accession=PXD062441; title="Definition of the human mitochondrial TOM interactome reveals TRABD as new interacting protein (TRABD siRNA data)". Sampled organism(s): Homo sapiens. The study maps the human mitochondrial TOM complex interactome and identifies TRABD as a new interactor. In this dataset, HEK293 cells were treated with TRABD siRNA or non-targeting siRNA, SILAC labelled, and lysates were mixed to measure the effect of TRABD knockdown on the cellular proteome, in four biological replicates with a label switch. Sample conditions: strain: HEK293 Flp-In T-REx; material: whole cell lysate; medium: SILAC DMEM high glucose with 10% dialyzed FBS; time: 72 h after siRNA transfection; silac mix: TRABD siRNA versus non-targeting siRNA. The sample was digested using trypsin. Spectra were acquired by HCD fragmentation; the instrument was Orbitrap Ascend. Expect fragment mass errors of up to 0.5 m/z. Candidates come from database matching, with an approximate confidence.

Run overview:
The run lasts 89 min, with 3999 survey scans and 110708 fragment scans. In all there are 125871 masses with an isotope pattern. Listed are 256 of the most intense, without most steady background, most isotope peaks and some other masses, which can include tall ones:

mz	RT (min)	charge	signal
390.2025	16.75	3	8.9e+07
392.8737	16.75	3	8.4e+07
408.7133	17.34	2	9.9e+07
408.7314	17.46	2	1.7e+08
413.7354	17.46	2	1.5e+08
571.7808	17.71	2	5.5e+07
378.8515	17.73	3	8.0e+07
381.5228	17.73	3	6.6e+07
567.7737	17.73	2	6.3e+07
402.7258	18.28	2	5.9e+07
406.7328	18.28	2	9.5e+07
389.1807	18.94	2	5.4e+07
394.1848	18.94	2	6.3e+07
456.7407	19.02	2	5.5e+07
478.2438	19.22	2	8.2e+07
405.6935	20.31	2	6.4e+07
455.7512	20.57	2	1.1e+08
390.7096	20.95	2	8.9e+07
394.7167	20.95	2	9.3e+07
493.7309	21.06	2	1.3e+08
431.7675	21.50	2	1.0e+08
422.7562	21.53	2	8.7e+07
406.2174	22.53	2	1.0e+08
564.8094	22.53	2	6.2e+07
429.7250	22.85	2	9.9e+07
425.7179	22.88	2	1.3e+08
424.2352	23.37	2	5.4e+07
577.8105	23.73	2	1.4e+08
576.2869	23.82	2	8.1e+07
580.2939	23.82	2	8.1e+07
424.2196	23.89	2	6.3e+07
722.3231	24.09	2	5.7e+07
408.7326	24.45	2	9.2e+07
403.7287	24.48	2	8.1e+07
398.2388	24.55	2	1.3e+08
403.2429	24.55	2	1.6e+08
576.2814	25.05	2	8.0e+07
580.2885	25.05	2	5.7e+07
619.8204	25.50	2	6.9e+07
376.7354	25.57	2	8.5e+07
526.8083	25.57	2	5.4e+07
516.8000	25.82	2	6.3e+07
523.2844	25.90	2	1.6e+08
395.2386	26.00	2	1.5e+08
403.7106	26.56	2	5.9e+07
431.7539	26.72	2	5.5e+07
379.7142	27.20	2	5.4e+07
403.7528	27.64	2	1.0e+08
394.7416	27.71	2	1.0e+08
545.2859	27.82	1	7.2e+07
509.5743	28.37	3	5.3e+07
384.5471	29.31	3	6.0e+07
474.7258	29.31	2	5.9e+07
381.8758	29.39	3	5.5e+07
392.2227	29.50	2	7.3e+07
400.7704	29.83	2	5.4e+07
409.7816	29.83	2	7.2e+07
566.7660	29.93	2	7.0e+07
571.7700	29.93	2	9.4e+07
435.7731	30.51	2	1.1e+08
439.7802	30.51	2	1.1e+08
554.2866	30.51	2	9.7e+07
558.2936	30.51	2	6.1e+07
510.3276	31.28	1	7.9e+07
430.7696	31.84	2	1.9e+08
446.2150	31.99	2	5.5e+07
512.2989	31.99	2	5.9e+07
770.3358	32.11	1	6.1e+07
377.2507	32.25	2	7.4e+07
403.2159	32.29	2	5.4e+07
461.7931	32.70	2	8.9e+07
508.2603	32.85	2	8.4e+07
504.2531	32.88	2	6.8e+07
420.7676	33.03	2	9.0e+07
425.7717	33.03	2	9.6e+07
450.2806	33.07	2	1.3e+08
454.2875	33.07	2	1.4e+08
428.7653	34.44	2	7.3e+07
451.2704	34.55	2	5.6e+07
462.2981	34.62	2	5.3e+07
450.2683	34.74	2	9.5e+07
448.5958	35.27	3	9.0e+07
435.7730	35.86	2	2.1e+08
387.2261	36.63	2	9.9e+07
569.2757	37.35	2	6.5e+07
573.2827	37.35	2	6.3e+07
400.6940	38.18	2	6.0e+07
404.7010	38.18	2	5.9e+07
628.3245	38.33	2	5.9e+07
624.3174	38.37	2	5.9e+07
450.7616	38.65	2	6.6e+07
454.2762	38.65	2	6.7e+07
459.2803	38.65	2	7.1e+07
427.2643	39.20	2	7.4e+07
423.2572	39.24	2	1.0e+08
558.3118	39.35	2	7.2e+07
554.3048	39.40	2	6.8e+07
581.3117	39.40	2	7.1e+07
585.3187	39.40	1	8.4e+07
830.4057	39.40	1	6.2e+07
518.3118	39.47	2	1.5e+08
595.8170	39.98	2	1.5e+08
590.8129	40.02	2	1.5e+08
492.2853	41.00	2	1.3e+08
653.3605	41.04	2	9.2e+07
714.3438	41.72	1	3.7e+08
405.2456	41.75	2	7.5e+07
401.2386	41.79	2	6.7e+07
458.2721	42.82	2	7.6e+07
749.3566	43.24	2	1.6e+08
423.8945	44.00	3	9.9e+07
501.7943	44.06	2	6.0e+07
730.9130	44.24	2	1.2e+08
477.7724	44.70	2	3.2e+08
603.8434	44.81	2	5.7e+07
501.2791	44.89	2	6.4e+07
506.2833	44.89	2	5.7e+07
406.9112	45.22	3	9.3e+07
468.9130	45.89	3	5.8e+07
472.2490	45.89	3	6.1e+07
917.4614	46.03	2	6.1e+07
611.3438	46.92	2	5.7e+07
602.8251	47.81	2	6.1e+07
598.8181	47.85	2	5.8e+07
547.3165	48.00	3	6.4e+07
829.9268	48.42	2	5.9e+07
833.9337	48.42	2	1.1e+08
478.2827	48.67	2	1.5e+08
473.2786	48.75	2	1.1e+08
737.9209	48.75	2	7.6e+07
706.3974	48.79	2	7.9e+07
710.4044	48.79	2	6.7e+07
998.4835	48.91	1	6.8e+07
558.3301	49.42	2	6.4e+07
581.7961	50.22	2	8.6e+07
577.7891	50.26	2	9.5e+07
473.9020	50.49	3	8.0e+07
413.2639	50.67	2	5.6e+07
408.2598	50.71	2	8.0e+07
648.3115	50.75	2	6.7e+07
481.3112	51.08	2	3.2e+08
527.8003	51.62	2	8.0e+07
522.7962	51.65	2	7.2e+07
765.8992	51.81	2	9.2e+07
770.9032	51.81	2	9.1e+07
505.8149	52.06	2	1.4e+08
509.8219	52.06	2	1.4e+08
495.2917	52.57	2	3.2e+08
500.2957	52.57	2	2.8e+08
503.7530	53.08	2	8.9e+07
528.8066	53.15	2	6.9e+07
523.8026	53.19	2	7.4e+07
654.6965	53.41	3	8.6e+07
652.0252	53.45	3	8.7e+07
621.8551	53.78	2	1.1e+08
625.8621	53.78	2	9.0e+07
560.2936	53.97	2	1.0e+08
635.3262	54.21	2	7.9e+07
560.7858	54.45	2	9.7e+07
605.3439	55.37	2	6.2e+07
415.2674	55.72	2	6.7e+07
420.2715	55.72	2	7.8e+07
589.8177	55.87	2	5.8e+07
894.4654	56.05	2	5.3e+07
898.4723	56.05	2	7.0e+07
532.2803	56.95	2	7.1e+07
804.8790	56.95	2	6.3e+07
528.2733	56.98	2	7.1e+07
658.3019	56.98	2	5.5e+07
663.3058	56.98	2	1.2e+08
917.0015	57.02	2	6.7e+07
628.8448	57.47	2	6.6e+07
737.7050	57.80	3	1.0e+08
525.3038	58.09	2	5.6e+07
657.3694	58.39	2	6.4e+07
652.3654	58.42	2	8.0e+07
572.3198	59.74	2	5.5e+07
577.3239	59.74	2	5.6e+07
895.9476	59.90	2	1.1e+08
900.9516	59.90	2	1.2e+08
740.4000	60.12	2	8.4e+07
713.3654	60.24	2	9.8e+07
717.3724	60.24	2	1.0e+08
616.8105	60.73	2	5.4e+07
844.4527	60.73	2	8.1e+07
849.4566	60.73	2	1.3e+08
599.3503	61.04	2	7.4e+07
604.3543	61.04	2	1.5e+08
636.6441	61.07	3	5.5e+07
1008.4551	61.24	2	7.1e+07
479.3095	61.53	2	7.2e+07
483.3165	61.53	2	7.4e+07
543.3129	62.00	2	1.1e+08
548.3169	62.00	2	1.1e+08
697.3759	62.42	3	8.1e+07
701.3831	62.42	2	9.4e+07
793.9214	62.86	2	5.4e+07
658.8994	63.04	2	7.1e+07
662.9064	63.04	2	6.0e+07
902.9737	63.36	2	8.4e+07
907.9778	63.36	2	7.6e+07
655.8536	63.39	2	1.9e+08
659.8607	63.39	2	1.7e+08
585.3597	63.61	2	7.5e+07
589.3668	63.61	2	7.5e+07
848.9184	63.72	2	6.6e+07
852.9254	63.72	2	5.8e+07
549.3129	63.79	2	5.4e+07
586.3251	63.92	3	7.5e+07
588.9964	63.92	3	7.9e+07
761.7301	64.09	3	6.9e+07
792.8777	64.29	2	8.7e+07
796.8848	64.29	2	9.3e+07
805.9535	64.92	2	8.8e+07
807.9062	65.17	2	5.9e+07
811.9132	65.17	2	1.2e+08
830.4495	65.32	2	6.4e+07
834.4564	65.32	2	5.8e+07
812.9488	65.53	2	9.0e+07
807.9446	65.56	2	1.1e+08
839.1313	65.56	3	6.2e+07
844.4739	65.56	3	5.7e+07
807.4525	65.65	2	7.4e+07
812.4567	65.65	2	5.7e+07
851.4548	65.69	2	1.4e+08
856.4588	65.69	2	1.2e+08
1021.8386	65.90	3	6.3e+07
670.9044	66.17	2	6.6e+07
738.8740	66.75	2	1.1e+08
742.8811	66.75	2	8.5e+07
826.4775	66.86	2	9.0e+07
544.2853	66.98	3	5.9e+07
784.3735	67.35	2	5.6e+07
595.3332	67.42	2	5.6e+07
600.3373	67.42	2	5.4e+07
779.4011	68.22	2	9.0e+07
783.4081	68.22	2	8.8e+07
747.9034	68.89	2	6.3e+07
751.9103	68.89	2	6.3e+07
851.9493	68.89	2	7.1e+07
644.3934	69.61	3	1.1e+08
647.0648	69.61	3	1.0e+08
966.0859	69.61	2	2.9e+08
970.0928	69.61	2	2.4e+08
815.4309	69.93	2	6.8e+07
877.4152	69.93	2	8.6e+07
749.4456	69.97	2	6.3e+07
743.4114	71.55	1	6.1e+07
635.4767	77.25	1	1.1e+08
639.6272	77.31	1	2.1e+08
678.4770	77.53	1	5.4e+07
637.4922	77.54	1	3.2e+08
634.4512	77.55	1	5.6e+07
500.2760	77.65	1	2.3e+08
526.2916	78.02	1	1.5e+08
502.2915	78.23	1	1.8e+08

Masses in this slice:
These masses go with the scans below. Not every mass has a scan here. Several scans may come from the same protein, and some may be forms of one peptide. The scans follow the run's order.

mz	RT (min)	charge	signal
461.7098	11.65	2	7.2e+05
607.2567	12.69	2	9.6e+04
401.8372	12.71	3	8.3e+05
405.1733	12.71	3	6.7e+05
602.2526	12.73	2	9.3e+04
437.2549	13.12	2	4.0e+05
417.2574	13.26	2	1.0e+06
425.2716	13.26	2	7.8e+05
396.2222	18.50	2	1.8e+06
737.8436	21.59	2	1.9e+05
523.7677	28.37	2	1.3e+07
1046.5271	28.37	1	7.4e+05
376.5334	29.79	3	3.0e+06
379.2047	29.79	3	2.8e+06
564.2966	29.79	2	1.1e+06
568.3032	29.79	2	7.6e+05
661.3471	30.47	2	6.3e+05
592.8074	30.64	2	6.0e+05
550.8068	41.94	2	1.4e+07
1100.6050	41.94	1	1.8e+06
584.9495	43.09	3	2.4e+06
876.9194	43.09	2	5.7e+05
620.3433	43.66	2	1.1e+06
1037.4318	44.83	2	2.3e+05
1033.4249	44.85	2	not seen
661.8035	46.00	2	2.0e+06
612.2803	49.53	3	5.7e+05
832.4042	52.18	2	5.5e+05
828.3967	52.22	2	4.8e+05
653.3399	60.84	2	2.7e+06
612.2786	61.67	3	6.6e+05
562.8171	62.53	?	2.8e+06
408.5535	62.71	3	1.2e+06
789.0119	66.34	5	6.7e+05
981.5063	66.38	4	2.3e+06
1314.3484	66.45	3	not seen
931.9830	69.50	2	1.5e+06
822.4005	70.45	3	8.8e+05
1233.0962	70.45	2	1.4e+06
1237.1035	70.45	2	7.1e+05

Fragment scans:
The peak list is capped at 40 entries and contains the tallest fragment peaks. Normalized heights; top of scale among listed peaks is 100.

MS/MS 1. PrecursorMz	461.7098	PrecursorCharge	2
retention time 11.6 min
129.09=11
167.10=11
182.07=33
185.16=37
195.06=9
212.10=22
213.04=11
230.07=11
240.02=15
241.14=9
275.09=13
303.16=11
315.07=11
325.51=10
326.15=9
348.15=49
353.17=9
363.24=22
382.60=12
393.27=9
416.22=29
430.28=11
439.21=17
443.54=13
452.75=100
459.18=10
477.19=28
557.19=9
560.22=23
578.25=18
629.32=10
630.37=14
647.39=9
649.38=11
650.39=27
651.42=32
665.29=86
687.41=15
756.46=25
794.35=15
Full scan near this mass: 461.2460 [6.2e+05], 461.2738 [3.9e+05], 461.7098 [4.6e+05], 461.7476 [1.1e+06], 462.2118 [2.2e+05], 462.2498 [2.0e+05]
Top candidate: QESTEYR(+10.01) (prob. 99%)
Source protein: Vimentin (VIM, P08670)
Identified fragments: y1-H2O+ = 167.10 | y1+ = 185.16 | a2+ = 230.07 | b2-H2O+ = 240.02 | y2+ = 348.15 | precursor-H2O++ = 452.75 | y3-H2O+ = 459.18 | y3+ = 477.19 | b5-H2O+ = 557.19 | y4-H2O+ = 560.22 | y4+ = 578.25 | y5+ = 665.29 | y6+ = 794.35

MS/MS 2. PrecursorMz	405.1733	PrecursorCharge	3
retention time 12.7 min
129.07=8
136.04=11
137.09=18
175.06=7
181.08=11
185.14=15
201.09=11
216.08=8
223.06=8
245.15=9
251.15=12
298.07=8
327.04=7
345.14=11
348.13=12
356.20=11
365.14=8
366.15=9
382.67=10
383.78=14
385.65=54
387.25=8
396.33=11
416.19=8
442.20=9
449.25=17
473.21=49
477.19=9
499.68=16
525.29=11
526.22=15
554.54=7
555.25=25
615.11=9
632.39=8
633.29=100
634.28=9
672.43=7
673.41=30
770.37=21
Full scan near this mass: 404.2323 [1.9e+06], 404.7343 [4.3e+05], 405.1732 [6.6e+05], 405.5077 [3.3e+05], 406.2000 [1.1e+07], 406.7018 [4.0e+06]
Top candidate: SQDLHC(+57.02)GAC(+57.02)R(+10.01) (prob. 99%)
Source protein: Protein canopy homolog 2 (CNPY2, Q9Y2B0)
Identified fragments: y1+ = 185.14 | b2+ = 216.08 | y2+ = 345.14 | y6++ = 385.65 | y3+ = 416.19 | y7++ = 442.20 | y4+ = 473.21 | y8++ = 499.68 | y5+ = 633.29 | y5+ 13C = 634.28 | y6+ = 770.37

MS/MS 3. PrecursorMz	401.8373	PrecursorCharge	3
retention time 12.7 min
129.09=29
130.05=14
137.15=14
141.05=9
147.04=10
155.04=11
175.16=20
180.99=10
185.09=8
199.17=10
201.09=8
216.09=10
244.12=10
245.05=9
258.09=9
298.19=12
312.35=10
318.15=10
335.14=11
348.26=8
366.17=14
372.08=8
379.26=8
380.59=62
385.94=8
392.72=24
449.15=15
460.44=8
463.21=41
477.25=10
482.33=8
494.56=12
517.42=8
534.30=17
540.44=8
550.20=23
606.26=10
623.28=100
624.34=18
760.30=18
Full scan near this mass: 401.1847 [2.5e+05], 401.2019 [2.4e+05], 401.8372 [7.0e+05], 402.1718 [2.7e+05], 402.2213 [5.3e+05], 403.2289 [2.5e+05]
Relative to scan 2, the neutral mass is about 10.01 Da lighter. The peaks in common include that scan's b2+. Shifted by that mass: scan 2's y1+ to 175.16, y2+ to 335.14, y4+ to 463.21, y5+ to 623.28, y6+ to 760.30.
Top candidate: SQDLHC(+57.02)GAC(+57.02)R (prob. 99%)
Source protein: Protein canopy homolog 2 (CNPY2, Q9Y2B0)
Identified fragments: y1+ = 175.16 | b2+ = 216.09 | y5++ = 312.35 | y2-NH3+ = 318.15 | y2+ = 335.14 | y6++ = 380.59 | y4+ = 463.21 | y5-NH3+ = 606.26 | y5+ = 623.28 | y5+ 13C = 624.34 | y6+ = 760.30

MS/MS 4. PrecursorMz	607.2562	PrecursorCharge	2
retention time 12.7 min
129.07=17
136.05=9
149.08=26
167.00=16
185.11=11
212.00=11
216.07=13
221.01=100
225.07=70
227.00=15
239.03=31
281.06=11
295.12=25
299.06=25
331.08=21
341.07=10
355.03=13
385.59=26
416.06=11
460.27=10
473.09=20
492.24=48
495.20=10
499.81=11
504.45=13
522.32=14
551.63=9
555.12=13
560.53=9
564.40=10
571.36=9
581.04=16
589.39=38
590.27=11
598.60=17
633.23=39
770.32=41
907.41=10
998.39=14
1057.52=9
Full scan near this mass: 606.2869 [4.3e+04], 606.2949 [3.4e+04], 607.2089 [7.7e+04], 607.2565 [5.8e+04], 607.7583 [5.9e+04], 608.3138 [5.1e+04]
The same neutral mass as scan 2, in a different charge state and at about the same time. Recurring here: that scan's b2+, y1+, y4+, y5+, y6+, y6++ and y8++.
Top candidate: SQDLHC(+57.02)GAC(+57.02)R(+10.01) (prob. 99%)
Source protein: Protein canopy homolog 2 (CNPY2, Q9Y2B0)
Identified fragments: y1-H2O+ = 167.00 | y1+ = 185.11 | b2+ = 216.07 | b3+ = 331.08 | y6++ = 385.59 | y3+ or a4+ = 416.06 | y4+ = 473.09 | y8++ = 499.81 | y5+ = 633.23 | y6+ = 770.32 | y8+ = 998.39

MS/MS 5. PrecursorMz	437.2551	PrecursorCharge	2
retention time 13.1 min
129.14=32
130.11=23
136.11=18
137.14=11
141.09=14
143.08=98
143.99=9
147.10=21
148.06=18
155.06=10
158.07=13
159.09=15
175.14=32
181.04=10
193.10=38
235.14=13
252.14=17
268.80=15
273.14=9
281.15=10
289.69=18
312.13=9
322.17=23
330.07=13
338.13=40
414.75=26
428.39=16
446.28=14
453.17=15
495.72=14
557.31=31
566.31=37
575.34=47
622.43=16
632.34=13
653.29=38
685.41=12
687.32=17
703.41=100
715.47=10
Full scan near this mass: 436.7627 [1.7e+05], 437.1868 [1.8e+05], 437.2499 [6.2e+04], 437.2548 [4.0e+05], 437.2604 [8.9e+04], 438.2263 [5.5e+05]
Top candidate: (+57.02)-IKEEAVK (prob. 90%)
Source protein: Ribosomal L1 domain-containing protein 1 (RSL1D1, O76021)
Identified fragments: y1-H2O+ = 129.14 | a1+ = 143.08 | y1+ = 147.10 | b2-H2O+ = 281.15 | y4+ = 446.28 | b4+ = 557.31 | y5+ = 575.34 | y6-H2O+ = 685.41 | y6+ = 703.41

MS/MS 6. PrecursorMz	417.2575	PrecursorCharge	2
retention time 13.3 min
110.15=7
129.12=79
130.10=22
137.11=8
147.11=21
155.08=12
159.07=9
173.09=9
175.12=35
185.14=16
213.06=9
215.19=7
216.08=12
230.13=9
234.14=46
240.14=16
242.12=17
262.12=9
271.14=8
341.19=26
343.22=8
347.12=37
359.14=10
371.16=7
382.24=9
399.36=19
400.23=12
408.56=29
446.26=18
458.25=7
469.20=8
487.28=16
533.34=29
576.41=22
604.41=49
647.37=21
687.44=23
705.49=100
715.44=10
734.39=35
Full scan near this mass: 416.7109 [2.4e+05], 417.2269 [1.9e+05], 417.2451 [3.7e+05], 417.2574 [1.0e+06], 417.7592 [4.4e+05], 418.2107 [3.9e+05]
Top candidate: KTASVLSK (prob. 99%)
Source protein: Ribosomal L1 domain-containing protein 1 (RSL1D1, O76021)
Identified fragments: y1-H2O+ = 129.12 | y1+ = 147.11 | b2-NH3+ = 213.06 | y2-H2O+ = 216.08 | b2+ = 230.13 | y2+ = 234.14 | y3+ = 347.12 | b4-NH3+ = 371.16 | y4+ = 446.26 | b5-H2O+ = 469.20 | b5+ = 487.28 | y5+ = 533.34 | y6+ = 604.41 | b7+ = 687.44 | y7+ = 705.49

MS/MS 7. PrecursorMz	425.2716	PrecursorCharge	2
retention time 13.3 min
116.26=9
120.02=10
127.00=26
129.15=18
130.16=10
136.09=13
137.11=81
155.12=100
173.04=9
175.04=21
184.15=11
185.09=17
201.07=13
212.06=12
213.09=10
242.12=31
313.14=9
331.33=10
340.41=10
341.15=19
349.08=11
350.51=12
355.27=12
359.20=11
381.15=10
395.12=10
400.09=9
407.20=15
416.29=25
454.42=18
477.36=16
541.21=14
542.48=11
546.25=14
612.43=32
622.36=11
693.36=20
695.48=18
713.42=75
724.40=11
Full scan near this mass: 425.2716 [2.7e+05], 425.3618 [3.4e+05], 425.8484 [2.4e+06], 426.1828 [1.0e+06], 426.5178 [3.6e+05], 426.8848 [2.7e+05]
Top candidate: K(+8.01)TASVLSK(+8.01) (prob. 99%)
Source protein: Ribosomal L1 domain-containing protein 1 (RSL1D1, O76021)
Identified fragments: y1-H2O+ = 137.11 | y1+ = 155.12 | y2+ = 242.12 | y3+ = 355.27 | precursor-H2O++ = 416.29 | y4+ = 454.42 | b5-H2O+ = 477.36 | y5+ = 541.21 | y6+ = 612.43 | b7+ = 695.48 | y7+ = 713.42

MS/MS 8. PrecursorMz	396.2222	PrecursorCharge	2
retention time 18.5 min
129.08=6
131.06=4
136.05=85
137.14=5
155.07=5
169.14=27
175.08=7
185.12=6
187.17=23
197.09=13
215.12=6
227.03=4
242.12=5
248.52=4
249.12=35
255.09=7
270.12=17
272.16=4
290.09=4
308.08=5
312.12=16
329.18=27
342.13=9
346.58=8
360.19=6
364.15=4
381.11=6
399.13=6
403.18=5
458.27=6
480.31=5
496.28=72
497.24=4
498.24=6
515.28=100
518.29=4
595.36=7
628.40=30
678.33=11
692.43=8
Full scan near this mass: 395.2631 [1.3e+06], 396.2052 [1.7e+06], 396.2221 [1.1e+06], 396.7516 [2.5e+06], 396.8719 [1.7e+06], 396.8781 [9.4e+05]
Top candidate: VPVPEDK(+8.01) (prob. 99%)
Source protein: ATP synthase peripheral stalk subunit d, mitochondrial (ATP5PD, O75947)
Identified fragments: y1+ = 155.07 | a2+ = 169.14 | b2+ = 197.09 | y4++ = 249.12 | y2+ = 270.12 | y3-H2O+ = 381.11 | y3+ = 399.13 | y4+ = 496.28 | y4+ 13C = 497.24 | y5+ = 595.36 | y6+ = 692.43

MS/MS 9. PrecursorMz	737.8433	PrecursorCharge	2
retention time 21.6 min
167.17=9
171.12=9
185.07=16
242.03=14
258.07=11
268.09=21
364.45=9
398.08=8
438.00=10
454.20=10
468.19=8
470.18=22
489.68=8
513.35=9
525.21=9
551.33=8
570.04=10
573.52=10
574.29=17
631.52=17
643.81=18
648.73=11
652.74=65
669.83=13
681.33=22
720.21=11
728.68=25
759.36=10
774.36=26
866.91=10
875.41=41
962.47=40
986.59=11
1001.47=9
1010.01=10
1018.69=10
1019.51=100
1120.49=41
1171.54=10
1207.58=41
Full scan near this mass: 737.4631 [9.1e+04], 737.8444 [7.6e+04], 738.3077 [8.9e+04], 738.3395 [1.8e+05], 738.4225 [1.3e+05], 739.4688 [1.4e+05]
Top candidate: LGPSTGSTAETQC(+57.02)R(+10.01) (prob. 99%)
Source protein: Zinc finger CCCH domain-containing protein 13 (ZC3H13, Q5T200)
Identified fragments: y1-H2O+ = 167.17 | b2+ = 171.12 | y1+ = 185.07 | b3+ = 268.09 | b6+ = 513.35 | y4+ = 574.29 | y12-H2O++ = 643.81 | y12++ = 652.74 | y13++ = 681.33 | precursor-H2O++ = 728.68 | y6+ = 774.36 | y7+ = 875.41 | y8+ = 962.47 | y9-H2O+ = 1001.47 | y9+ = 1019.51 | y10+ = 1120.49 | y11+ = 1207.58

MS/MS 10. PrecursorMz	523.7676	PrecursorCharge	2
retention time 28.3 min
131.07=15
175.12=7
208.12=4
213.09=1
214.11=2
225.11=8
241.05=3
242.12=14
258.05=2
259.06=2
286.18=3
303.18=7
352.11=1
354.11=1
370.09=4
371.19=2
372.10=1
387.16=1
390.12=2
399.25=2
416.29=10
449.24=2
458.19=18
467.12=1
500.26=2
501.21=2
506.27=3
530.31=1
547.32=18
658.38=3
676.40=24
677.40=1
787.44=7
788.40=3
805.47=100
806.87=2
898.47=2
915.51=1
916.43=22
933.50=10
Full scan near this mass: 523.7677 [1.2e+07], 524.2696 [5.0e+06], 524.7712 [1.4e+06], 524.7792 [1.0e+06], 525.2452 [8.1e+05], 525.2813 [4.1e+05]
Top candidate: LQEEMLQR (prob. 99%)
Source protein: Vimentin (VIM, P08670)
Identified fragments: y1+ = 175.12 | b2-NH3+ = 225.11 | b2+ = 242.12 | y2-NH3+ = 286.18 | y2+ = 303.18 | b3+ = 371.19 | y3-NH3+ = 399.25 | y3+ = 416.29 | y7-H2O++ = 458.19 | b4+ = 500.26 | y4+ = 547.32 | y5-H2O+ = 658.38 | y5+ = 676.40 | y5+ 13C = 677.40 | y6-H2O+ = 787.44 | y6+ = 805.47 | y7-NH3+ = 916.43 | y7+ = 933.50

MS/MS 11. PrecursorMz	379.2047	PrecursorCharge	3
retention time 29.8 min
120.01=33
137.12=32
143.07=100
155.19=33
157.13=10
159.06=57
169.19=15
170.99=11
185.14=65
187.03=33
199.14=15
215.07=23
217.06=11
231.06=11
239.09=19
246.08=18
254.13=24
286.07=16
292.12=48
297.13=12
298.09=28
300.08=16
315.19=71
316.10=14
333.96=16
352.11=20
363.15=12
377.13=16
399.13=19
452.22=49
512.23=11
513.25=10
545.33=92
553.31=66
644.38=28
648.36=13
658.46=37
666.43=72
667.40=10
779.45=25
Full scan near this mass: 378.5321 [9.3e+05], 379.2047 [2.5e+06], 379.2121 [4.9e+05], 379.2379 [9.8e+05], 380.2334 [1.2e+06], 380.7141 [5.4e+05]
Top candidate: AVDALLTHC(+57.02)K(+8.01) (prob. 99%)
Source protein: Ribosomal L1 domain-containing protein 1 (RSL1D1, O76021)
Identified fragments: y1-H2O+ = 137.12 | a2+ = 143.07 | y1+ = 155.19 | b3+ = 286.07 | b6++ = 292.12 | y2-H2O+ = 297.13 | y2+ = 315.19 | y5++ or b7-H2O++ = 333.96 | y3+ = 452.22 | y4+ = 553.31 | y5-H2O+ = 648.36 | y5+ = 666.43 | y5+ 13C = 667.40 | y6+ = 779.45

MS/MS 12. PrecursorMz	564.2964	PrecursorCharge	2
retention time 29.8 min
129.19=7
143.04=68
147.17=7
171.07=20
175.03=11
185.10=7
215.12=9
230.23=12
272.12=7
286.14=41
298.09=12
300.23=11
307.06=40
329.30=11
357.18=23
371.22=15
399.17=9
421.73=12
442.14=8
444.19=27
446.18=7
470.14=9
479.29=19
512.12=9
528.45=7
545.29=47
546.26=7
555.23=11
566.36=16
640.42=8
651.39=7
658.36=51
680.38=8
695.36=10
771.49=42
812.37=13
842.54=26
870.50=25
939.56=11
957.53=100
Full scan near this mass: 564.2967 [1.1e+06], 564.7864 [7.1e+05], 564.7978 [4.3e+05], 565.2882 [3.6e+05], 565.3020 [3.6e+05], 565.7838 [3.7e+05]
Against scan 11, this peptide measures about 8.01 Da lighter. Shared peaks include scan 11's b3+. Moved by the same mass: scan 11's y1+ to 147.17, y2+ to 307.06, y3+ to 444.19, y4+ to 545.29, y5+ to 658.36.
Top candidate: AVDALLTHC(+57.02)K (prob. 99%)
Source protein: Ribosomal L1 domain-containing protein 1 (RSL1D1, O76021)
Identified fragments: y1-H2O+ = 129.19 | a2+ = 143.04 | y1+ = 147.17 | b2+ = 171.07 | b3+ = 286.14 | y2+ = 307.06 | a4+ = 329.30 | b4+ = 357.18 | y7++ = 421.73 | y3+ = 444.19 | y8++ = 479.29 | y4+ = 545.29 | y4+ 13C = 546.26 | precursor-H2O++ = 555.23 | y5-H2O+ = 640.42 | y5+ = 658.36 | y6+ = 771.49 | y7+ = 842.54 | y8-H2O+ = 939.56 | y8+ = 957.53

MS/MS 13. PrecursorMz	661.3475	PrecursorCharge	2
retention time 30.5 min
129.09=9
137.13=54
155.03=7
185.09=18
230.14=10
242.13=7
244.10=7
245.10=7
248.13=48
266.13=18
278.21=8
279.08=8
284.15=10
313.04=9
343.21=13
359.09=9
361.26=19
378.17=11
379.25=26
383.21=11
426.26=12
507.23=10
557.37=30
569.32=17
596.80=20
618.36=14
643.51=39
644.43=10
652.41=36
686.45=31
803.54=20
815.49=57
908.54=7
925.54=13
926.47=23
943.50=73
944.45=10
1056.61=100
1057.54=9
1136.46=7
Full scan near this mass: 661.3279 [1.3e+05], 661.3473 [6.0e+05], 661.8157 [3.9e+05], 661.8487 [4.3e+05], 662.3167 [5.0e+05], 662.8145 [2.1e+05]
Top candidate: EK(+8.01)LQEEMLQR(+10.01) (prob. 99%)
Source protein: Vimentin (VIM, P08670)
Identified fragments: y1+ = 185.09 | b2-H2O+ = 248.13 | b2+ = 266.13 | b3-H2O+ = 361.26 | b3+ = 379.25 | b6++ = 383.21 | y3+ = 426.26 | b4+ = 507.23 | y4+ = 557.37 | b9++ = 569.32 | y9++ = 596.80 | b5-H2O+ = 618.36 | precursor-H2O++ = 652.41 | y5+ = 686.45 | y6+ = 815.49 | y7-H2O+ = 925.54 | y7-NH3+ = 926.47 | y7+ = 943.50 | y7+ 13C = 944.45 | y8+ = 1056.61 | y8+ 13C = 1057.54

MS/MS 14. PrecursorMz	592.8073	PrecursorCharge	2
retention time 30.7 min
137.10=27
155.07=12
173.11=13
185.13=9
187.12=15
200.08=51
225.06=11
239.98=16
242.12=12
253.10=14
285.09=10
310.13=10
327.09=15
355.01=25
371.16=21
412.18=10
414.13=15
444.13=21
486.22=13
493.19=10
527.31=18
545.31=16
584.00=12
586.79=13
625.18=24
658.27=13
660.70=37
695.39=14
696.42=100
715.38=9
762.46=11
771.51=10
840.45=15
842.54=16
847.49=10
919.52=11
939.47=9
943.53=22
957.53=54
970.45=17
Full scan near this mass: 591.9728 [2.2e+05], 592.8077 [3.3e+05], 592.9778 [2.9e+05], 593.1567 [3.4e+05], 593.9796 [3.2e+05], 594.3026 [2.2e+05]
Compared with scan 12, this peptide measures about 57.02 Da heavier. Recurring here: scan 12's y3+, y4+, y5+, y6+, y7+ and y8+. Moved by the same mass: scan 12's b4+ to 414.13.
Top candidate: (+57.02)-AVDALLTHC(+57.02)K (prob. 65%)
Source protein: Ribosomal L1 domain-containing protein 1 (RSL1D1, O76021), if the peptide is right
Identified fragments: a2+ = 200.08 | b4+ = 414.13 | y3+ = 444.13 | b5+ = 527.31 | y4+ = 545.31 | precursor-H2O++ = 584.00 | y5+ = 658.27 | y6+ = 771.51 | y7+ = 842.54 | y8-H2O+ = 939.47 | y8+ = 957.53

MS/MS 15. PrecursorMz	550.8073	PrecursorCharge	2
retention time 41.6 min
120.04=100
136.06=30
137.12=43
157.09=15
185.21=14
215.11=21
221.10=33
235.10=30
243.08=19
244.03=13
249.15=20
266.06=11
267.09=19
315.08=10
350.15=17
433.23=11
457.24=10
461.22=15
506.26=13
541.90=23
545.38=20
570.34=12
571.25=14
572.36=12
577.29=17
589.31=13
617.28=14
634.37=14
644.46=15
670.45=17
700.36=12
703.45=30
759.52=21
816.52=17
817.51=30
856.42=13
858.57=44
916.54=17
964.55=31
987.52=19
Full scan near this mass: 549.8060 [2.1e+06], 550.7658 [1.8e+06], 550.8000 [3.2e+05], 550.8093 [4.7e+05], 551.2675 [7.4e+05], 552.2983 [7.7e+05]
Top candidate: AINVFVSANR(+10.01) (prob. 95%)
Source protein: Programmed cell death protein 10 (PDCD10, Q9BUL8)
Identified fragments: imm. F = 120.04 | a2+ = 157.09 | y1+ or b2+ = 185.21 | y4+ = 457.24 | precursor-H2O++ = 541.90 | b5+ = 545.38 | b6+ = 644.46 | y6+ = 703.45 | y8+ or b9+ = 916.54

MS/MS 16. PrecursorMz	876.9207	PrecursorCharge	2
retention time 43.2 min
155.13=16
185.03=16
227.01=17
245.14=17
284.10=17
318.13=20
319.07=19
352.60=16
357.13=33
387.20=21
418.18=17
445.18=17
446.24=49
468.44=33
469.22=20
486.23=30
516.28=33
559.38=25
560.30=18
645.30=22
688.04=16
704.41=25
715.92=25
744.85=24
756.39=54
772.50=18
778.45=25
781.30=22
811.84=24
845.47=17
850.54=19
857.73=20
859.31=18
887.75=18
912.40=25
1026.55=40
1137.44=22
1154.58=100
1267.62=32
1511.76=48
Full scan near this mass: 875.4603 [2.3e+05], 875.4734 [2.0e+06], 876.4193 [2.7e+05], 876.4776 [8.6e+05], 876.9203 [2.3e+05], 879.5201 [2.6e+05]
Top candidate: LQDEIQNMK(+8.01)EEMAR(+10.01) (prob. 99%)
Source protein: Vimentin (VIM, P08670)
Identified fragments: y1+ = 185.03 | b3+ = 357.13 | y3+ = 387.20 | b4+ = 486.23 | y4+ = 516.28 | y5+ = 645.30 | y12++ = 756.39 | y6+ = 781.30 | y7+ = 912.40 | y8+ = 1026.55 | y9-NH3+ = 1137.44 | y9+ = 1154.58 | y10+ = 1267.62 | y12+ = 1511.76

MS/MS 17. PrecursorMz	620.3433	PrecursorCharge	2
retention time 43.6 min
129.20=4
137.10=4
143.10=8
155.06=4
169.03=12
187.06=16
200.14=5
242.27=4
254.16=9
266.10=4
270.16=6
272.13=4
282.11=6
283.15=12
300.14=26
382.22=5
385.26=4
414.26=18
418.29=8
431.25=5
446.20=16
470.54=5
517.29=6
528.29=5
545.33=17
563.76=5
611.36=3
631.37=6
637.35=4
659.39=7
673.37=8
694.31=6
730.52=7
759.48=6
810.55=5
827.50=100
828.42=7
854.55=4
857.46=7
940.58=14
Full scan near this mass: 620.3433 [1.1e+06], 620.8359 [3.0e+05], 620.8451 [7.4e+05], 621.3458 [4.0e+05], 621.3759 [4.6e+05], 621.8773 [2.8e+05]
Top candidate: EGIIPANYVQK(+8.01) (prob. 99%)
Source protein: Tyrosine-protein kinase CSK (CSK, P41240)
Identified fragments: y1-H2O+ = 137.10 | y1+ = 155.06 | b2-H2O+ = 169.03 | b2+ = 187.06 | y2-NH3+ = 266.10 | a3+ = 272.13 | b3-H2O+ = 282.11 | y2+ = 283.15 | b3+ = 300.14 | y3+ = 382.22 | a4+ = 385.26 | y7++ = 414.26 | y4-NH3+ = 528.29 | y4+ = 545.33 | precursor-H2O++ = 611.36 | y5+ = 659.39 | y6+ = 730.52 | y7+ = 827.50 | y7+ 13C = 828.42 | y8+ = 940.58

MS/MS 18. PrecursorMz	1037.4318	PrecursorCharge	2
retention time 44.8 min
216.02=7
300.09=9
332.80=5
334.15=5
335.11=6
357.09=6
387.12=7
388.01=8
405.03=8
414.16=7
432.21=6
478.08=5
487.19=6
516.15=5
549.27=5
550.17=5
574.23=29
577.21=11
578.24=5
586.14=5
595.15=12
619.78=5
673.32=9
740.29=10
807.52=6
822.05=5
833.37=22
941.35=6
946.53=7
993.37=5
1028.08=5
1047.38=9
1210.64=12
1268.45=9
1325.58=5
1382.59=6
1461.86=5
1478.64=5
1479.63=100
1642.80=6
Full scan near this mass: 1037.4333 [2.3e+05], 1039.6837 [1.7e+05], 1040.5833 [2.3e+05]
Top candidate: ESTNYPGDYTLC(+57.02)VSC(+57.02)DGK(+8.01) (prob. 99%)
Source protein: Tyrosine-protein kinase CSK (CSK, P41240)
Identified fragments: b3-H2O+ = 300.09 | b4-H2O+ = 414.16 | b4+ = 432.21 | y4+ = 487.19 | y5+ = 574.23 | b5-H2O+ = 577.21 | b5+ = 595.15 | y6+ = 673.32 | y13++ = 740.29 | y14++ = 822.05 | y7+ = 833.37 | y8+ = 946.53 | y9+ = 1047.38 | y10+ = 1210.64 | y11+ = 1325.58 | y12+ = 1382.59 | y13+ = 1479.63 | y14+ = 1642.80

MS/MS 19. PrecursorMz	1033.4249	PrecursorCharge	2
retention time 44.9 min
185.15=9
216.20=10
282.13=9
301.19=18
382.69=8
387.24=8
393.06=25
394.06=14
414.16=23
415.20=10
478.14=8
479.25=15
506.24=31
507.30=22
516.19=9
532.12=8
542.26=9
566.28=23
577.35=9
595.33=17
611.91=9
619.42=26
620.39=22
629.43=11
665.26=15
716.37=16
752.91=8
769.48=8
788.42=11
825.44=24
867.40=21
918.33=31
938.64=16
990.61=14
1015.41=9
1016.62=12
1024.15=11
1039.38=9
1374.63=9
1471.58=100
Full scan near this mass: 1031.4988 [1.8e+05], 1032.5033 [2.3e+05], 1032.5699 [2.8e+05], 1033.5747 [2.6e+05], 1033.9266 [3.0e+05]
Compared with scan 18, the neutral mass is about 8.01 Da lighter. Shared peaks include that scan's b5+. Shifted by that mass: that scan's y4+ to 479.25, y5+ to 566.28, y6+ to 665.26, y7+ to 825.44, y8+ to 938.64.
Top candidate: ESTNYPGDYTLC(+57.02)VSC(+57.02)DGK (prob. 90%)
Source protein: Tyrosine-protein kinase CSK (CSK, P41240)
Identified fragments: y3-H2O+ or b3-NH3+ = 301.19 | b4-H2O+ = 414.16 | y4+ = 479.25 | y5+ = 566.28 | b5-H2O+ = 577.35 | b5+ = 595.33 | y6+ = 665.26 | y7+ = 825.44 | y8+ = 938.64 | y9+ = 1039.38 | y12+ = 1374.63 | y13+ = 1471.58

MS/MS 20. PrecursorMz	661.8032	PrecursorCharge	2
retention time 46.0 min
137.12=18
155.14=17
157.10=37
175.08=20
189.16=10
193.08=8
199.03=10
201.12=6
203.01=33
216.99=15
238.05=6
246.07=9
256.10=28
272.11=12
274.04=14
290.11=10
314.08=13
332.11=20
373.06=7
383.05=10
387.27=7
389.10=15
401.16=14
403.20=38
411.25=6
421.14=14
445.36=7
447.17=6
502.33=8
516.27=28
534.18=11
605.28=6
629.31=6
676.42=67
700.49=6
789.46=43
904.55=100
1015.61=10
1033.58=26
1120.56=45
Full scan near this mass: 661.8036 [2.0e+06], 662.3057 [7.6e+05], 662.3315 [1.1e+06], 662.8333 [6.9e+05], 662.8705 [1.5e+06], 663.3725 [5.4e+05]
Top candidate: SDSEDIC(+57.02)LFTK(+8.01) (prob. 99%)
Source protein: Ribosomal L1 domain-containing protein 1 (RSL1D1, O76021)
Identified fragments: y1-H2O+ = 137.12 | y1+ = 155.14 | a2+ = 175.08 | b2+ = 203.01 | y2-H2O+ = 238.05 | y2+ = 256.10 | b3-H2O+ = 272.11 | b3+ = 290.11 | b4-H2O+ = 401.16 | y3+ = 403.20 | y4+ = 516.27 | b5+ = 534.18 | b6-H2O+ = 629.31 | y5+ = 676.42 | y6+ = 789.46 | y7+ = 904.55 | y8-H2O+ = 1015.61 | y8+ = 1033.58 | y9+ = 1120.56

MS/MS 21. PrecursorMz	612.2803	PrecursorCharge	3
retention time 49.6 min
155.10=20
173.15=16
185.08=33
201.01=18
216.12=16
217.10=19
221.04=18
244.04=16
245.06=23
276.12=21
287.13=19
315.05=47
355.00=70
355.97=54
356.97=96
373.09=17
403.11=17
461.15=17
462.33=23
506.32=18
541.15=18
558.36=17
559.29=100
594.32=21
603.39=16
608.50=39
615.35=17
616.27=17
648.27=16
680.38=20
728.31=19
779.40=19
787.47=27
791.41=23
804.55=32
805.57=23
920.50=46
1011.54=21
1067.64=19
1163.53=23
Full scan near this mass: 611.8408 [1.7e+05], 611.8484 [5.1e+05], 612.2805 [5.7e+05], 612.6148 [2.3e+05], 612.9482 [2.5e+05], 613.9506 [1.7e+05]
Top candidate: YNFHGTAEQDLPFC(+57.02)K(+8.01) (prob. 99%)
Source protein: Tyrosine-protein kinase CSK (CSK, P41240)
Identified fragments: y1+ = 155.10 | y2+ = 315.05 | b8++ = 461.15 | y3+ = 462.33 | y9++ = 558.36 | y4+ = 559.29 | y10++ = 608.50 | y13++ = 779.40 | y6+ = 787.47 | b7+ = 791.41 | b8+ = 920.50 | b10+ = 1163.53

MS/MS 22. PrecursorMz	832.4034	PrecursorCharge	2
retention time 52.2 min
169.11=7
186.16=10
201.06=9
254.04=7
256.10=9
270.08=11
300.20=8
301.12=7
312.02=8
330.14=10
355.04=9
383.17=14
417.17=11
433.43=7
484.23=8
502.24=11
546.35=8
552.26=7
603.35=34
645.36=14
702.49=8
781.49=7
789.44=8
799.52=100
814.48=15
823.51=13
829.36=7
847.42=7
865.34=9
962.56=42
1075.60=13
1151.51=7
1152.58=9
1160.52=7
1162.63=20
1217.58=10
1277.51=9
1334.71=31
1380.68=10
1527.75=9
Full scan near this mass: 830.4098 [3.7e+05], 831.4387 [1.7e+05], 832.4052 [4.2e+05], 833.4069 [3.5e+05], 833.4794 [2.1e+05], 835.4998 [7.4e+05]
Top candidate: GSGQGDSLYPVGYLDK(+8.01) (prob. 99%)
Source protein: ER membrane protein complex subunit 4 (EMC4, Q5J8M3)
Identified fragments: y2+ = 270.08 | b4-H2O+ = 312.02 | b4+ = 330.14 | y3+ = 383.17 | b6-H2O+ = 484.23 | b6+ = 502.24 | y4+ = 546.35 | y5+ = 603.35 | y6+ = 702.49 | y7-H2O+ = 781.49 | y7+ = 799.52 | precursor-H2O++ = 823.51 | b9-H2O+ = 847.42 | b9+ = 865.34 | y8+ = 962.56 | y9+ = 1075.60 | y10+ = 1162.63 | y11+ = 1277.51 | y12+ = 1334.71

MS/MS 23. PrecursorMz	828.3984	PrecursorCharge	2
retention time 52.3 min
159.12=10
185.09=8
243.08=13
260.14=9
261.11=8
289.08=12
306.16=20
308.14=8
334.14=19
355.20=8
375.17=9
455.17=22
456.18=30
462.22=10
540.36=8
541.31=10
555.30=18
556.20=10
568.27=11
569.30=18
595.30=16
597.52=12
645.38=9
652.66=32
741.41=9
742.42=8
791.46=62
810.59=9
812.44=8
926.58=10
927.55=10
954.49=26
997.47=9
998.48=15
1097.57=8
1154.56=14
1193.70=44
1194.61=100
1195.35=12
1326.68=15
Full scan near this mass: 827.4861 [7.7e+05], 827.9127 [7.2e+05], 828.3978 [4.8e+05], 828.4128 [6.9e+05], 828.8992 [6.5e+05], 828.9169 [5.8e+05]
Relative to scan 22, this peptide measures about 8.01 Da lighter. Moved by the same mass: scan 22's y3+ to 375.17, y5+ to 595.30, y7+ to 791.46, y8+ to 954.49, y10+ to 1154.56.
Top candidate: GSGQGDSLYPVGYLDK (prob. 90%)
Source protein: ER membrane protein complex subunit 4 (EMC4, Q5J8M3)
Identified fragments: b3-NH3+ = 185.09 | y3+ = 375.17 | y5+ = 595.30 | y7+ = 791.46 | y8+ = 954.49 | y10+ = 1154.56 | y12+ = 1326.68

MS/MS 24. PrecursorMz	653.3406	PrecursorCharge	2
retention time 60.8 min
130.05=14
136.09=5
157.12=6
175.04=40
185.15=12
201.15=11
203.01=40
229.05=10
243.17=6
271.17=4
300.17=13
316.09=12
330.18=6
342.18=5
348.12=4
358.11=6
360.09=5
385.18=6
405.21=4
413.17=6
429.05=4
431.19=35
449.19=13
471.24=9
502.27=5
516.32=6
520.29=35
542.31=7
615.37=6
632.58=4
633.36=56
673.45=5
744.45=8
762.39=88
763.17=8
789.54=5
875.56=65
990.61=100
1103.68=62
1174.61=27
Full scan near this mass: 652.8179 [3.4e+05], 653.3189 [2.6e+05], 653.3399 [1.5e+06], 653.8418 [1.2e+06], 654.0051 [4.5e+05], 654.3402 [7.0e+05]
Top candidate: MALDIEIATYR(+10.01) (prob. 99%)
Source protein: Vimentin (VIM, P08670) (or a close relative)
Identified fragments: imm. Y = 136.09 | a2+ = 175.04 | y1+ = 185.15 | b2+ = 203.01 | b3+ = 316.09 | y2-H2O+ = 330.18 | y2+ = 348.12 | b4-H2O+ = 413.17 | b4+ = 431.19 | y3+ = 449.19 | y4-H2O+ = 502.27 | a5+ = 516.32 | y4+ = 520.29 | y5-H2O+ = 615.37 | y5+ = 633.36 | b6+ = 673.45 | y6-H2O+ = 744.45 | y6+ = 762.39 | y7+ = 875.56 | y8+ = 990.61 | y9+ = 1103.68 | y10+ = 1174.61

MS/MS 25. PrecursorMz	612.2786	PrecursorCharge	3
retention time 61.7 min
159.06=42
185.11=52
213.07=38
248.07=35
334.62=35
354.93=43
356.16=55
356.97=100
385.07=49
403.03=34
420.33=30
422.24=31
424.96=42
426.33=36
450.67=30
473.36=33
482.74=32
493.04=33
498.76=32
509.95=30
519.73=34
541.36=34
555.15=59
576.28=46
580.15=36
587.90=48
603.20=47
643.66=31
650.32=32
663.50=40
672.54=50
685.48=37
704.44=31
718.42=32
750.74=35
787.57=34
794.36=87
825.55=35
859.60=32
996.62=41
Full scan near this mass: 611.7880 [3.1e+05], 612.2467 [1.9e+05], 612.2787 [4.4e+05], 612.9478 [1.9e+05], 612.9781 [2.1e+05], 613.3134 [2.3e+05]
Top candidate: SC(+57.02)SSSC(+57.02)AVHDLIFWR(+10.01) (prob. 99%)
Source protein: Isoform 3 of Reticulon-3 (RTN3, O95197-3) (or a close relative)
Identified fragments: imm. W = 159.06 | y1+ = 185.11 | b2+ = 248.07 | b8++ = 420.33 | b4+ = 422.24 | y7++ = 498.76 | b11++ = 603.20 | y12++ = 750.74 | y13++ = 794.36 | y6+ = 859.60 | y7+ = 996.62

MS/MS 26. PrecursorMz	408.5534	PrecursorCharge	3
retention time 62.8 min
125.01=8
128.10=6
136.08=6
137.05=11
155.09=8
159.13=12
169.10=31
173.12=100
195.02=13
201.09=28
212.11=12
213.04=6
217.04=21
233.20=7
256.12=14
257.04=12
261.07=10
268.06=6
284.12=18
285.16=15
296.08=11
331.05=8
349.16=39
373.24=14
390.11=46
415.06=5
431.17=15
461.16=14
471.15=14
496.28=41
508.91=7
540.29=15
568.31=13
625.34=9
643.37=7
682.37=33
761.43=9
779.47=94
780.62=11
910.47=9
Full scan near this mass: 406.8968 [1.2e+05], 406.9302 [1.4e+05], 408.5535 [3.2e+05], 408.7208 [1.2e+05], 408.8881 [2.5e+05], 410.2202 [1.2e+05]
Top candidate: LSLMPWFHGK(+8.01) (prob. 99%)
Source protein: Tyrosine-protein kinase CSK (CSK, P41240) (or a close relative)
Identified fragments: y1-H2O+ = 137.05 | y1+ = 155.09 | imm. W = 159.13 | a2+ = 173.12 | y2-NH3+ = 195.02 | b2+ = 201.09 | y2+ = 212.11 | y3+ = 349.16 | y6++ = 390.11 | y4+ = 496.28 | y5+ = 682.37 | y6+ = 779.47 | y6+ 13C = 780.62 | y7+ = 910.47

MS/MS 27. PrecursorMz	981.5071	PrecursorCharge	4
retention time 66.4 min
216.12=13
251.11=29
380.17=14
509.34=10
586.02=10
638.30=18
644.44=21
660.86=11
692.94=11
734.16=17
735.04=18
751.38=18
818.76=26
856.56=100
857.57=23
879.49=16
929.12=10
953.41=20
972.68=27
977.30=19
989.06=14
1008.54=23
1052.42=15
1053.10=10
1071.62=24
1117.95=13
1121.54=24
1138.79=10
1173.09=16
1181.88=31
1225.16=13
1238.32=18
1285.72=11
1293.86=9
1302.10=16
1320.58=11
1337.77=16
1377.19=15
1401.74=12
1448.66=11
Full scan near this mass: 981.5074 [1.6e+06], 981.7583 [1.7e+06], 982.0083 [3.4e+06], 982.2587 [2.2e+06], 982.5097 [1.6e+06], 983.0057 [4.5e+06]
Top candidate: LHEEEIQELQAQIQEQHVQIDVDVSKPDLTAALR (prob. 99%)
Source protein: Vimentin (VIM, P08670)
Identified fragments: b2+ = 251.11 | b3+ = 380.17 | b4+ = 509.34 | y11++ = 586.02 | b5+ = 638.30 | y6+ = 644.44 | b11++ = 660.86 | y13++ = 692.94 | b6+ = 751.38 | y8+ = 856.56 | y8+ 13C = 857.57 | b7+ = 879.49 | y26+++ = 972.68 | precursor-H2O++++ = 977.30 | y18++ = 989.06 | b8+ = 1008.54 | y19++ = 1053.10 | y10+ = 1071.62 | y20++ = 1117.95 | b9+ = 1121.54 | y21-NH3++ or y21-H2O++ = 1173.09 | y21++ = 1181.88 | y32+++ = 1225.16 | y22++ = 1238.32 | y12+ = 1285.72 | y23++ = 1302.10 | b11+ = 1320.58 | y24++ = 1337.77 | b23++ = 1377.19 | y25++ = 1401.74 | b12+ = 1448.66

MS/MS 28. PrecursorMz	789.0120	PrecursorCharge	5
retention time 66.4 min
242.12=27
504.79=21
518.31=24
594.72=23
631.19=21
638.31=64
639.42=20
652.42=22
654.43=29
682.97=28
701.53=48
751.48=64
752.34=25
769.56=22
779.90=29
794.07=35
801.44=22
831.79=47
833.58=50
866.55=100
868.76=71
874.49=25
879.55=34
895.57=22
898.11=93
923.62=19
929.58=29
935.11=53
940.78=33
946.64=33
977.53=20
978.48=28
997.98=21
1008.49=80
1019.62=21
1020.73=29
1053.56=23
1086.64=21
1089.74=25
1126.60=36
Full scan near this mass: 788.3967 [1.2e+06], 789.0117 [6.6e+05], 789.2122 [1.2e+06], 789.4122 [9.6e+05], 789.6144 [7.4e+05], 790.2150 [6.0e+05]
Compared with scan 27, this peptide measures about 18.02 Da heavier. Recurring here: scan 27's b5+, b7+ and b8+. Shifted by that mass, divided by the ion's charge: scan 27's y10+ to 1089.74, y18++ to 997.98, y20++ to 1126.60.
Top candidate: LHEEEIQELQAQIQEQHVQIDVDVSK(+8.01)PDLTAALR(+10.01) (prob. 99%)
Source protein: Vimentin (VIM, P08670)
Identified fragments: b8++ = 504.79 | b5+ = 638.31 | b5+ 13C = 639.42 | y12++ = 652.42 | y6+ = 654.43 | b6+ or y20+++ = 751.48 | y7+ = 769.56 | y22+++ = 831.79 | y8+ = 866.55 | b7+ = 879.55 | y17++ = 929.58 | y18++ = 997.98 | b8+ = 1008.49 | y10+ = 1089.74 | y20++ = 1126.60

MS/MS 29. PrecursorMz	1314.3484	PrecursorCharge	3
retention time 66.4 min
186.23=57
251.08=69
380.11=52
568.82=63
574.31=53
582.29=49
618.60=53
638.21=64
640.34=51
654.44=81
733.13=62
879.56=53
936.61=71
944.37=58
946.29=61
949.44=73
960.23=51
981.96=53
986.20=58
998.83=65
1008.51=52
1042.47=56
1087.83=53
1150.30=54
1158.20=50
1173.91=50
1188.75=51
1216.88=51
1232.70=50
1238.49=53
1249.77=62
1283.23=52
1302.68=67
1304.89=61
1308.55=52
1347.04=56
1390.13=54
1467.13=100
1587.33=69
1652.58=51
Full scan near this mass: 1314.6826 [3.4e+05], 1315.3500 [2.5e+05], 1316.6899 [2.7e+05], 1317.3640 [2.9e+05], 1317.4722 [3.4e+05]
Same neutral mass as scan 28, at another charge and at about the same time. Shared peaks include scan 28's b5+, b7+, b8+ and y6+.
Top candidate: LHEEEIQELQAQIQEQHVQIDVDVSK(+8.01)PDLTAALR(+10.01) (prob. 90%)
Source protein: Vimentin (VIM, P08670)
Identified fragments: b2+ = 251.08 | b3+ = 380.11 | b5+ = 638.21 | y6+ = 654.44 | b7+ = 879.56 | b8+ = 1008.51 | b17++ = 1042.47 | y11+ = 1188.75 | b10+ = 1249.77 | precursor-H2O+++ = 1308.55 | y24++ = 1347.04 | y26++ = 1467.13 | y29++ = 1652.58

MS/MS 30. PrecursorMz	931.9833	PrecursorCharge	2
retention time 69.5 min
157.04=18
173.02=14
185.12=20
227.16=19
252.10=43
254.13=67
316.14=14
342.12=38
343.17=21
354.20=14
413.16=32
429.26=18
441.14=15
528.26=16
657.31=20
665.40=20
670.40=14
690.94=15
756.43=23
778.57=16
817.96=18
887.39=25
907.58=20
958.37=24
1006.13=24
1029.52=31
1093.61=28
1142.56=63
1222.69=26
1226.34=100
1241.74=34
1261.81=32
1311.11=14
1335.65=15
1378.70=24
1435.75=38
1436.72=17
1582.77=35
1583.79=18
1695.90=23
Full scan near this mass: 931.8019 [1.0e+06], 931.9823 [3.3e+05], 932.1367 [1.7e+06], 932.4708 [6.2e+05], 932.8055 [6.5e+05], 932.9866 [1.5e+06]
Top candidate: ALVDELEWEIAQVDPK(+8.01) (prob. 99%)
Source protein: Protein canopy homolog 2 (CNPY2, Q9Y2B0)
Identified fragments: a2+ = 157.04 | b2+ = 185.12 | y2+ = 252.10 | b5+ = 528.26 | y6+ = 665.40 | y7+ = 778.57 | y8+ = 907.58 | y9+ = 1093.61 | y10+ = 1222.69 | y11+ = 1335.65

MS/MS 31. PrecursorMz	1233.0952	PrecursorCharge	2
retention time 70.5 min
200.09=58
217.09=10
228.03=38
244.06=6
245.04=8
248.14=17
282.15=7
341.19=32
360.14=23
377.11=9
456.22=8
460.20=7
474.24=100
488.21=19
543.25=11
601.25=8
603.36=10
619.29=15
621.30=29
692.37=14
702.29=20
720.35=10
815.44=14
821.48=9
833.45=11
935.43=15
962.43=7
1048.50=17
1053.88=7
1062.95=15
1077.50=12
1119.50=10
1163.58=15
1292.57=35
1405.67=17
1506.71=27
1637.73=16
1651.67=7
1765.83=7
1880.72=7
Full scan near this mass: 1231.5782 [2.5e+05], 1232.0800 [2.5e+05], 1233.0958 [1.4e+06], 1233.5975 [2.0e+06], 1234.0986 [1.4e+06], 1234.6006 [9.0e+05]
Top candidate: NLIPFDQMTIEDLNEAFPETK (prob. 99%)
Source protein: ATP synthase peripheral stalk subunit d, mitochondrial (ATP5PD, O75947)
Identified fragments: a2+ = 200.09 | b2+ = 228.03 | y2+ = 248.14 | b3+ = 341.19 | y3-NH3+ = 360.14 | y3+ = 377.11 | y4-H2O+ = 456.22 | y4+ = 474.24 | y5-H2O+ = 603.36 | y5+ = 621.30 | y6+ = 692.37 | y7+ = 821.48 | y8+ = 935.43 | y9+ = 1048.50 | y18-H2O++ = 1053.88 | y18++ = 1062.95 | y19++ = 1119.50 | y10+ = 1163.58 | y11+ = 1292.57 | y12+ = 1405.67 | y13+ = 1506.71 | y14+ = 1637.73 | y15+ = 1765.83 | y16+ = 1880.72

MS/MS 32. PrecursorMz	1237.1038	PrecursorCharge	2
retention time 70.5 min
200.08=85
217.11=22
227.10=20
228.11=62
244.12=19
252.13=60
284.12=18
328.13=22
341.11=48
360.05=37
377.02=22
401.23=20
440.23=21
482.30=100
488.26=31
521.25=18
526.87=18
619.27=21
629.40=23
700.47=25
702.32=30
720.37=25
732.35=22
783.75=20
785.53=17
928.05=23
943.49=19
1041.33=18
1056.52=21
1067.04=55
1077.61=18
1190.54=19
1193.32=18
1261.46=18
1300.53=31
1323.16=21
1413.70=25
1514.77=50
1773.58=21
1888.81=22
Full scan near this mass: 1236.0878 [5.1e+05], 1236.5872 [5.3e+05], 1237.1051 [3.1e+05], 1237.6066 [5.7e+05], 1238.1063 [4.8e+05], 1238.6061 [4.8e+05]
Relative to scan 31, the neutral mass is about 8.02 Da heavier. The peaks in common include that scan's b2+ and b3+. Moved by the same mass: scan 31's y4+ to 482.30, y5+ to 629.40, y8+ to 943.49, y9+ to 1056.52, y11+ to 1300.53.
Top candidate: NLIPFDQMTIEDLNEAFPETK(+8.01) (prob. 99%)
Source protein: ATP synthase peripheral stalk subunit d, mitochondrial (ATP5PD, O75947)
Identified fragments: a2+ = 200.08 | b2+ = 228.11 | b3+ = 341.11 | y4+ = 482.30 | y5+ = 629.40 | y6+ or b6+ = 700.47 | y8+ = 943.49 | y9+ = 1056.52 | y18++ = 1067.04 | y11+ = 1300.53 | y12+ = 1413.70 | y13+ = 1514.77 | y15+ or b15+ = 1773.58 | y16+ = 1888.81

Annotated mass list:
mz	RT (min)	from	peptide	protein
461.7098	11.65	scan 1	QESTEYR(+10.01)	VIM
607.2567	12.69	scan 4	SQDLHC(+57.02)GAC(+57.02)R(+10.01)	CNPY2
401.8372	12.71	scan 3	SQDLHC(+57.02)GAC(+57.02)R	CNPY2
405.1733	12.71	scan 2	SQDLHC(+57.02)GAC(+57.02)R(+10.01)	CNPY2
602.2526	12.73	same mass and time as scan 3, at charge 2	SQDLHC(+57.02)GAC(+57.02)R	CNPY2
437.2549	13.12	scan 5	(+57.02)-IKEEAVK	RSL1D1
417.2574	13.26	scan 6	KTASVLSK	RSL1D1
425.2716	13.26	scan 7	K(+8.01)TASVLSK(+8.01)	RSL1D1
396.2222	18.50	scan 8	VPVPEDK(+8.01)	ATP5PD
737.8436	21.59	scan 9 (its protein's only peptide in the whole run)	LGPSTGSTAETQC(+57.02)R(+10.01)	ZC3H13 (rests on one peptide)
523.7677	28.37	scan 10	LQEEMLQR	VIM
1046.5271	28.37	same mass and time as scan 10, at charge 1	LQEEMLQR	VIM
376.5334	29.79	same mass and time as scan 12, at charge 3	AVDALLTHC(+57.02)K	RSL1D1
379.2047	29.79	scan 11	AVDALLTHC(+57.02)K(+8.01)	RSL1D1
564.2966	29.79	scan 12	AVDALLTHC(+57.02)K	RSL1D1
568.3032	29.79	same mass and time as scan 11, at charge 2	AVDALLTHC(+57.02)K(+8.01)	RSL1D1
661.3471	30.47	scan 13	EK(+8.01)LQEEMLQR(+10.01)	VIM
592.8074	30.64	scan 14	(+57.02)-AVDALLTHC(+57.02)K (uncertain)	RSL1D1, if the peptide is right
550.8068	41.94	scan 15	AINVFVSANR(+10.01)	PDCD10
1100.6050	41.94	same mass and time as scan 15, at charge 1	AINVFVSANR(+10.01)	PDCD10
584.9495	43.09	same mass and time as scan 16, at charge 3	LQDEIQNMK(+8.01)EEMAR(+10.01)	VIM
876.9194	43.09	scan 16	LQDEIQNMK(+8.01)EEMAR(+10.01)	VIM
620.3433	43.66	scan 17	EGIIPANYVQK(+8.01)	CSK
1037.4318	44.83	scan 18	ESTNYPGDYTLC(+57.02)VSC(+57.02)DGK(+8.01)	CSK
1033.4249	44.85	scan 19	ESTNYPGDYTLC(+57.02)VSC(+57.02)DGK	CSK
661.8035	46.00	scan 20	SDSEDIC(+57.02)LFTK(+8.01)	RSL1D1
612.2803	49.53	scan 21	YNFHGTAEQDLPFC(+57.02)K(+8.01)	CSK
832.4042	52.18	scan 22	GSGQGDSLYPVGYLDK(+8.01)	EMC4
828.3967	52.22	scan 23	GSGQGDSLYPVGYLDK	EMC4
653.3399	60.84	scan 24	MALDIEIATYR(+10.01)	VIM (or a close relative)
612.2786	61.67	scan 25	SC(+57.02)SSSC(+57.02)AVHDLIFWR(+10.01)	RTN3 (or a close relative)
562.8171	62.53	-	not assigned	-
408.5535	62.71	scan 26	LSLMPWFHGK(+8.01)	CSK (or a close relative)
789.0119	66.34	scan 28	LHEEEIQELQAQIQEQHVQIDVDVSK(+8.01)PDLTAALR(+10.01)	VIM
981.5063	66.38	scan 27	LHEEEIQELQAQIQEQHVQIDVDVSKPDLTAALR	VIM
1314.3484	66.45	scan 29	LHEEEIQELQAQIQEQHVQIDVDVSK(+8.01)PDLTAALR(+10.01)	VIM
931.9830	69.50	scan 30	ALVDELEWEIAQVDPK(+8.01)	CNPY2
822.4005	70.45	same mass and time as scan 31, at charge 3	NLIPFDQMTIEDLNEAFPETK	ATP5PD
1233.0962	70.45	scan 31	NLIPFDQMTIEDLNEAFPETK	ATP5PD
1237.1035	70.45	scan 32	NLIPFDQMTIEDLNEAFPETK(+8.01)	ATP5PD

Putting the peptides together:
- Scans 1, 10, 13, 16, 24, 27, 28 and 29: 6 peptides of Vimentin (VIM, P08670). These scans cover residues 187-196, 237-270, 314-320, 365-378 and 391-401 of its 466 residues. 1 of the peptides could also come from a close relative.
- Scans 2, 3, 4 and 30: 2 peptides of Protein canopy homolog 2 (CNPY2, Q9Y2B0). These scans cover residues 23-48 of its 182 residues.
- Scans 5, 6, 7, 11, 12 and 20: 4 peptides of Ribosomal L1 domain-containing protein 1 (RSL1D1, O76021). These scans cover residues 39-48, 90-100, 311-318 and 434-440 of its 490 residues. Scan 14 may belong here too.
- Scans 8, 31 and 32: 2 peptides of ATP synthase peripheral stalk subunit d, mitochondrial (ATP5PD, O75947). These scans cover residues 79-85 and 124-144 of its 161 residues.
- Scans 17, 18, 19, 21 and 26: 4 peptides of Tyrosine-protein kinase CSK (CSK, P41240). These scans cover residues 18-32, 57-67, 77-86 and 108-125 of its 450 residues. 1 of the peptides could also come from a close relative.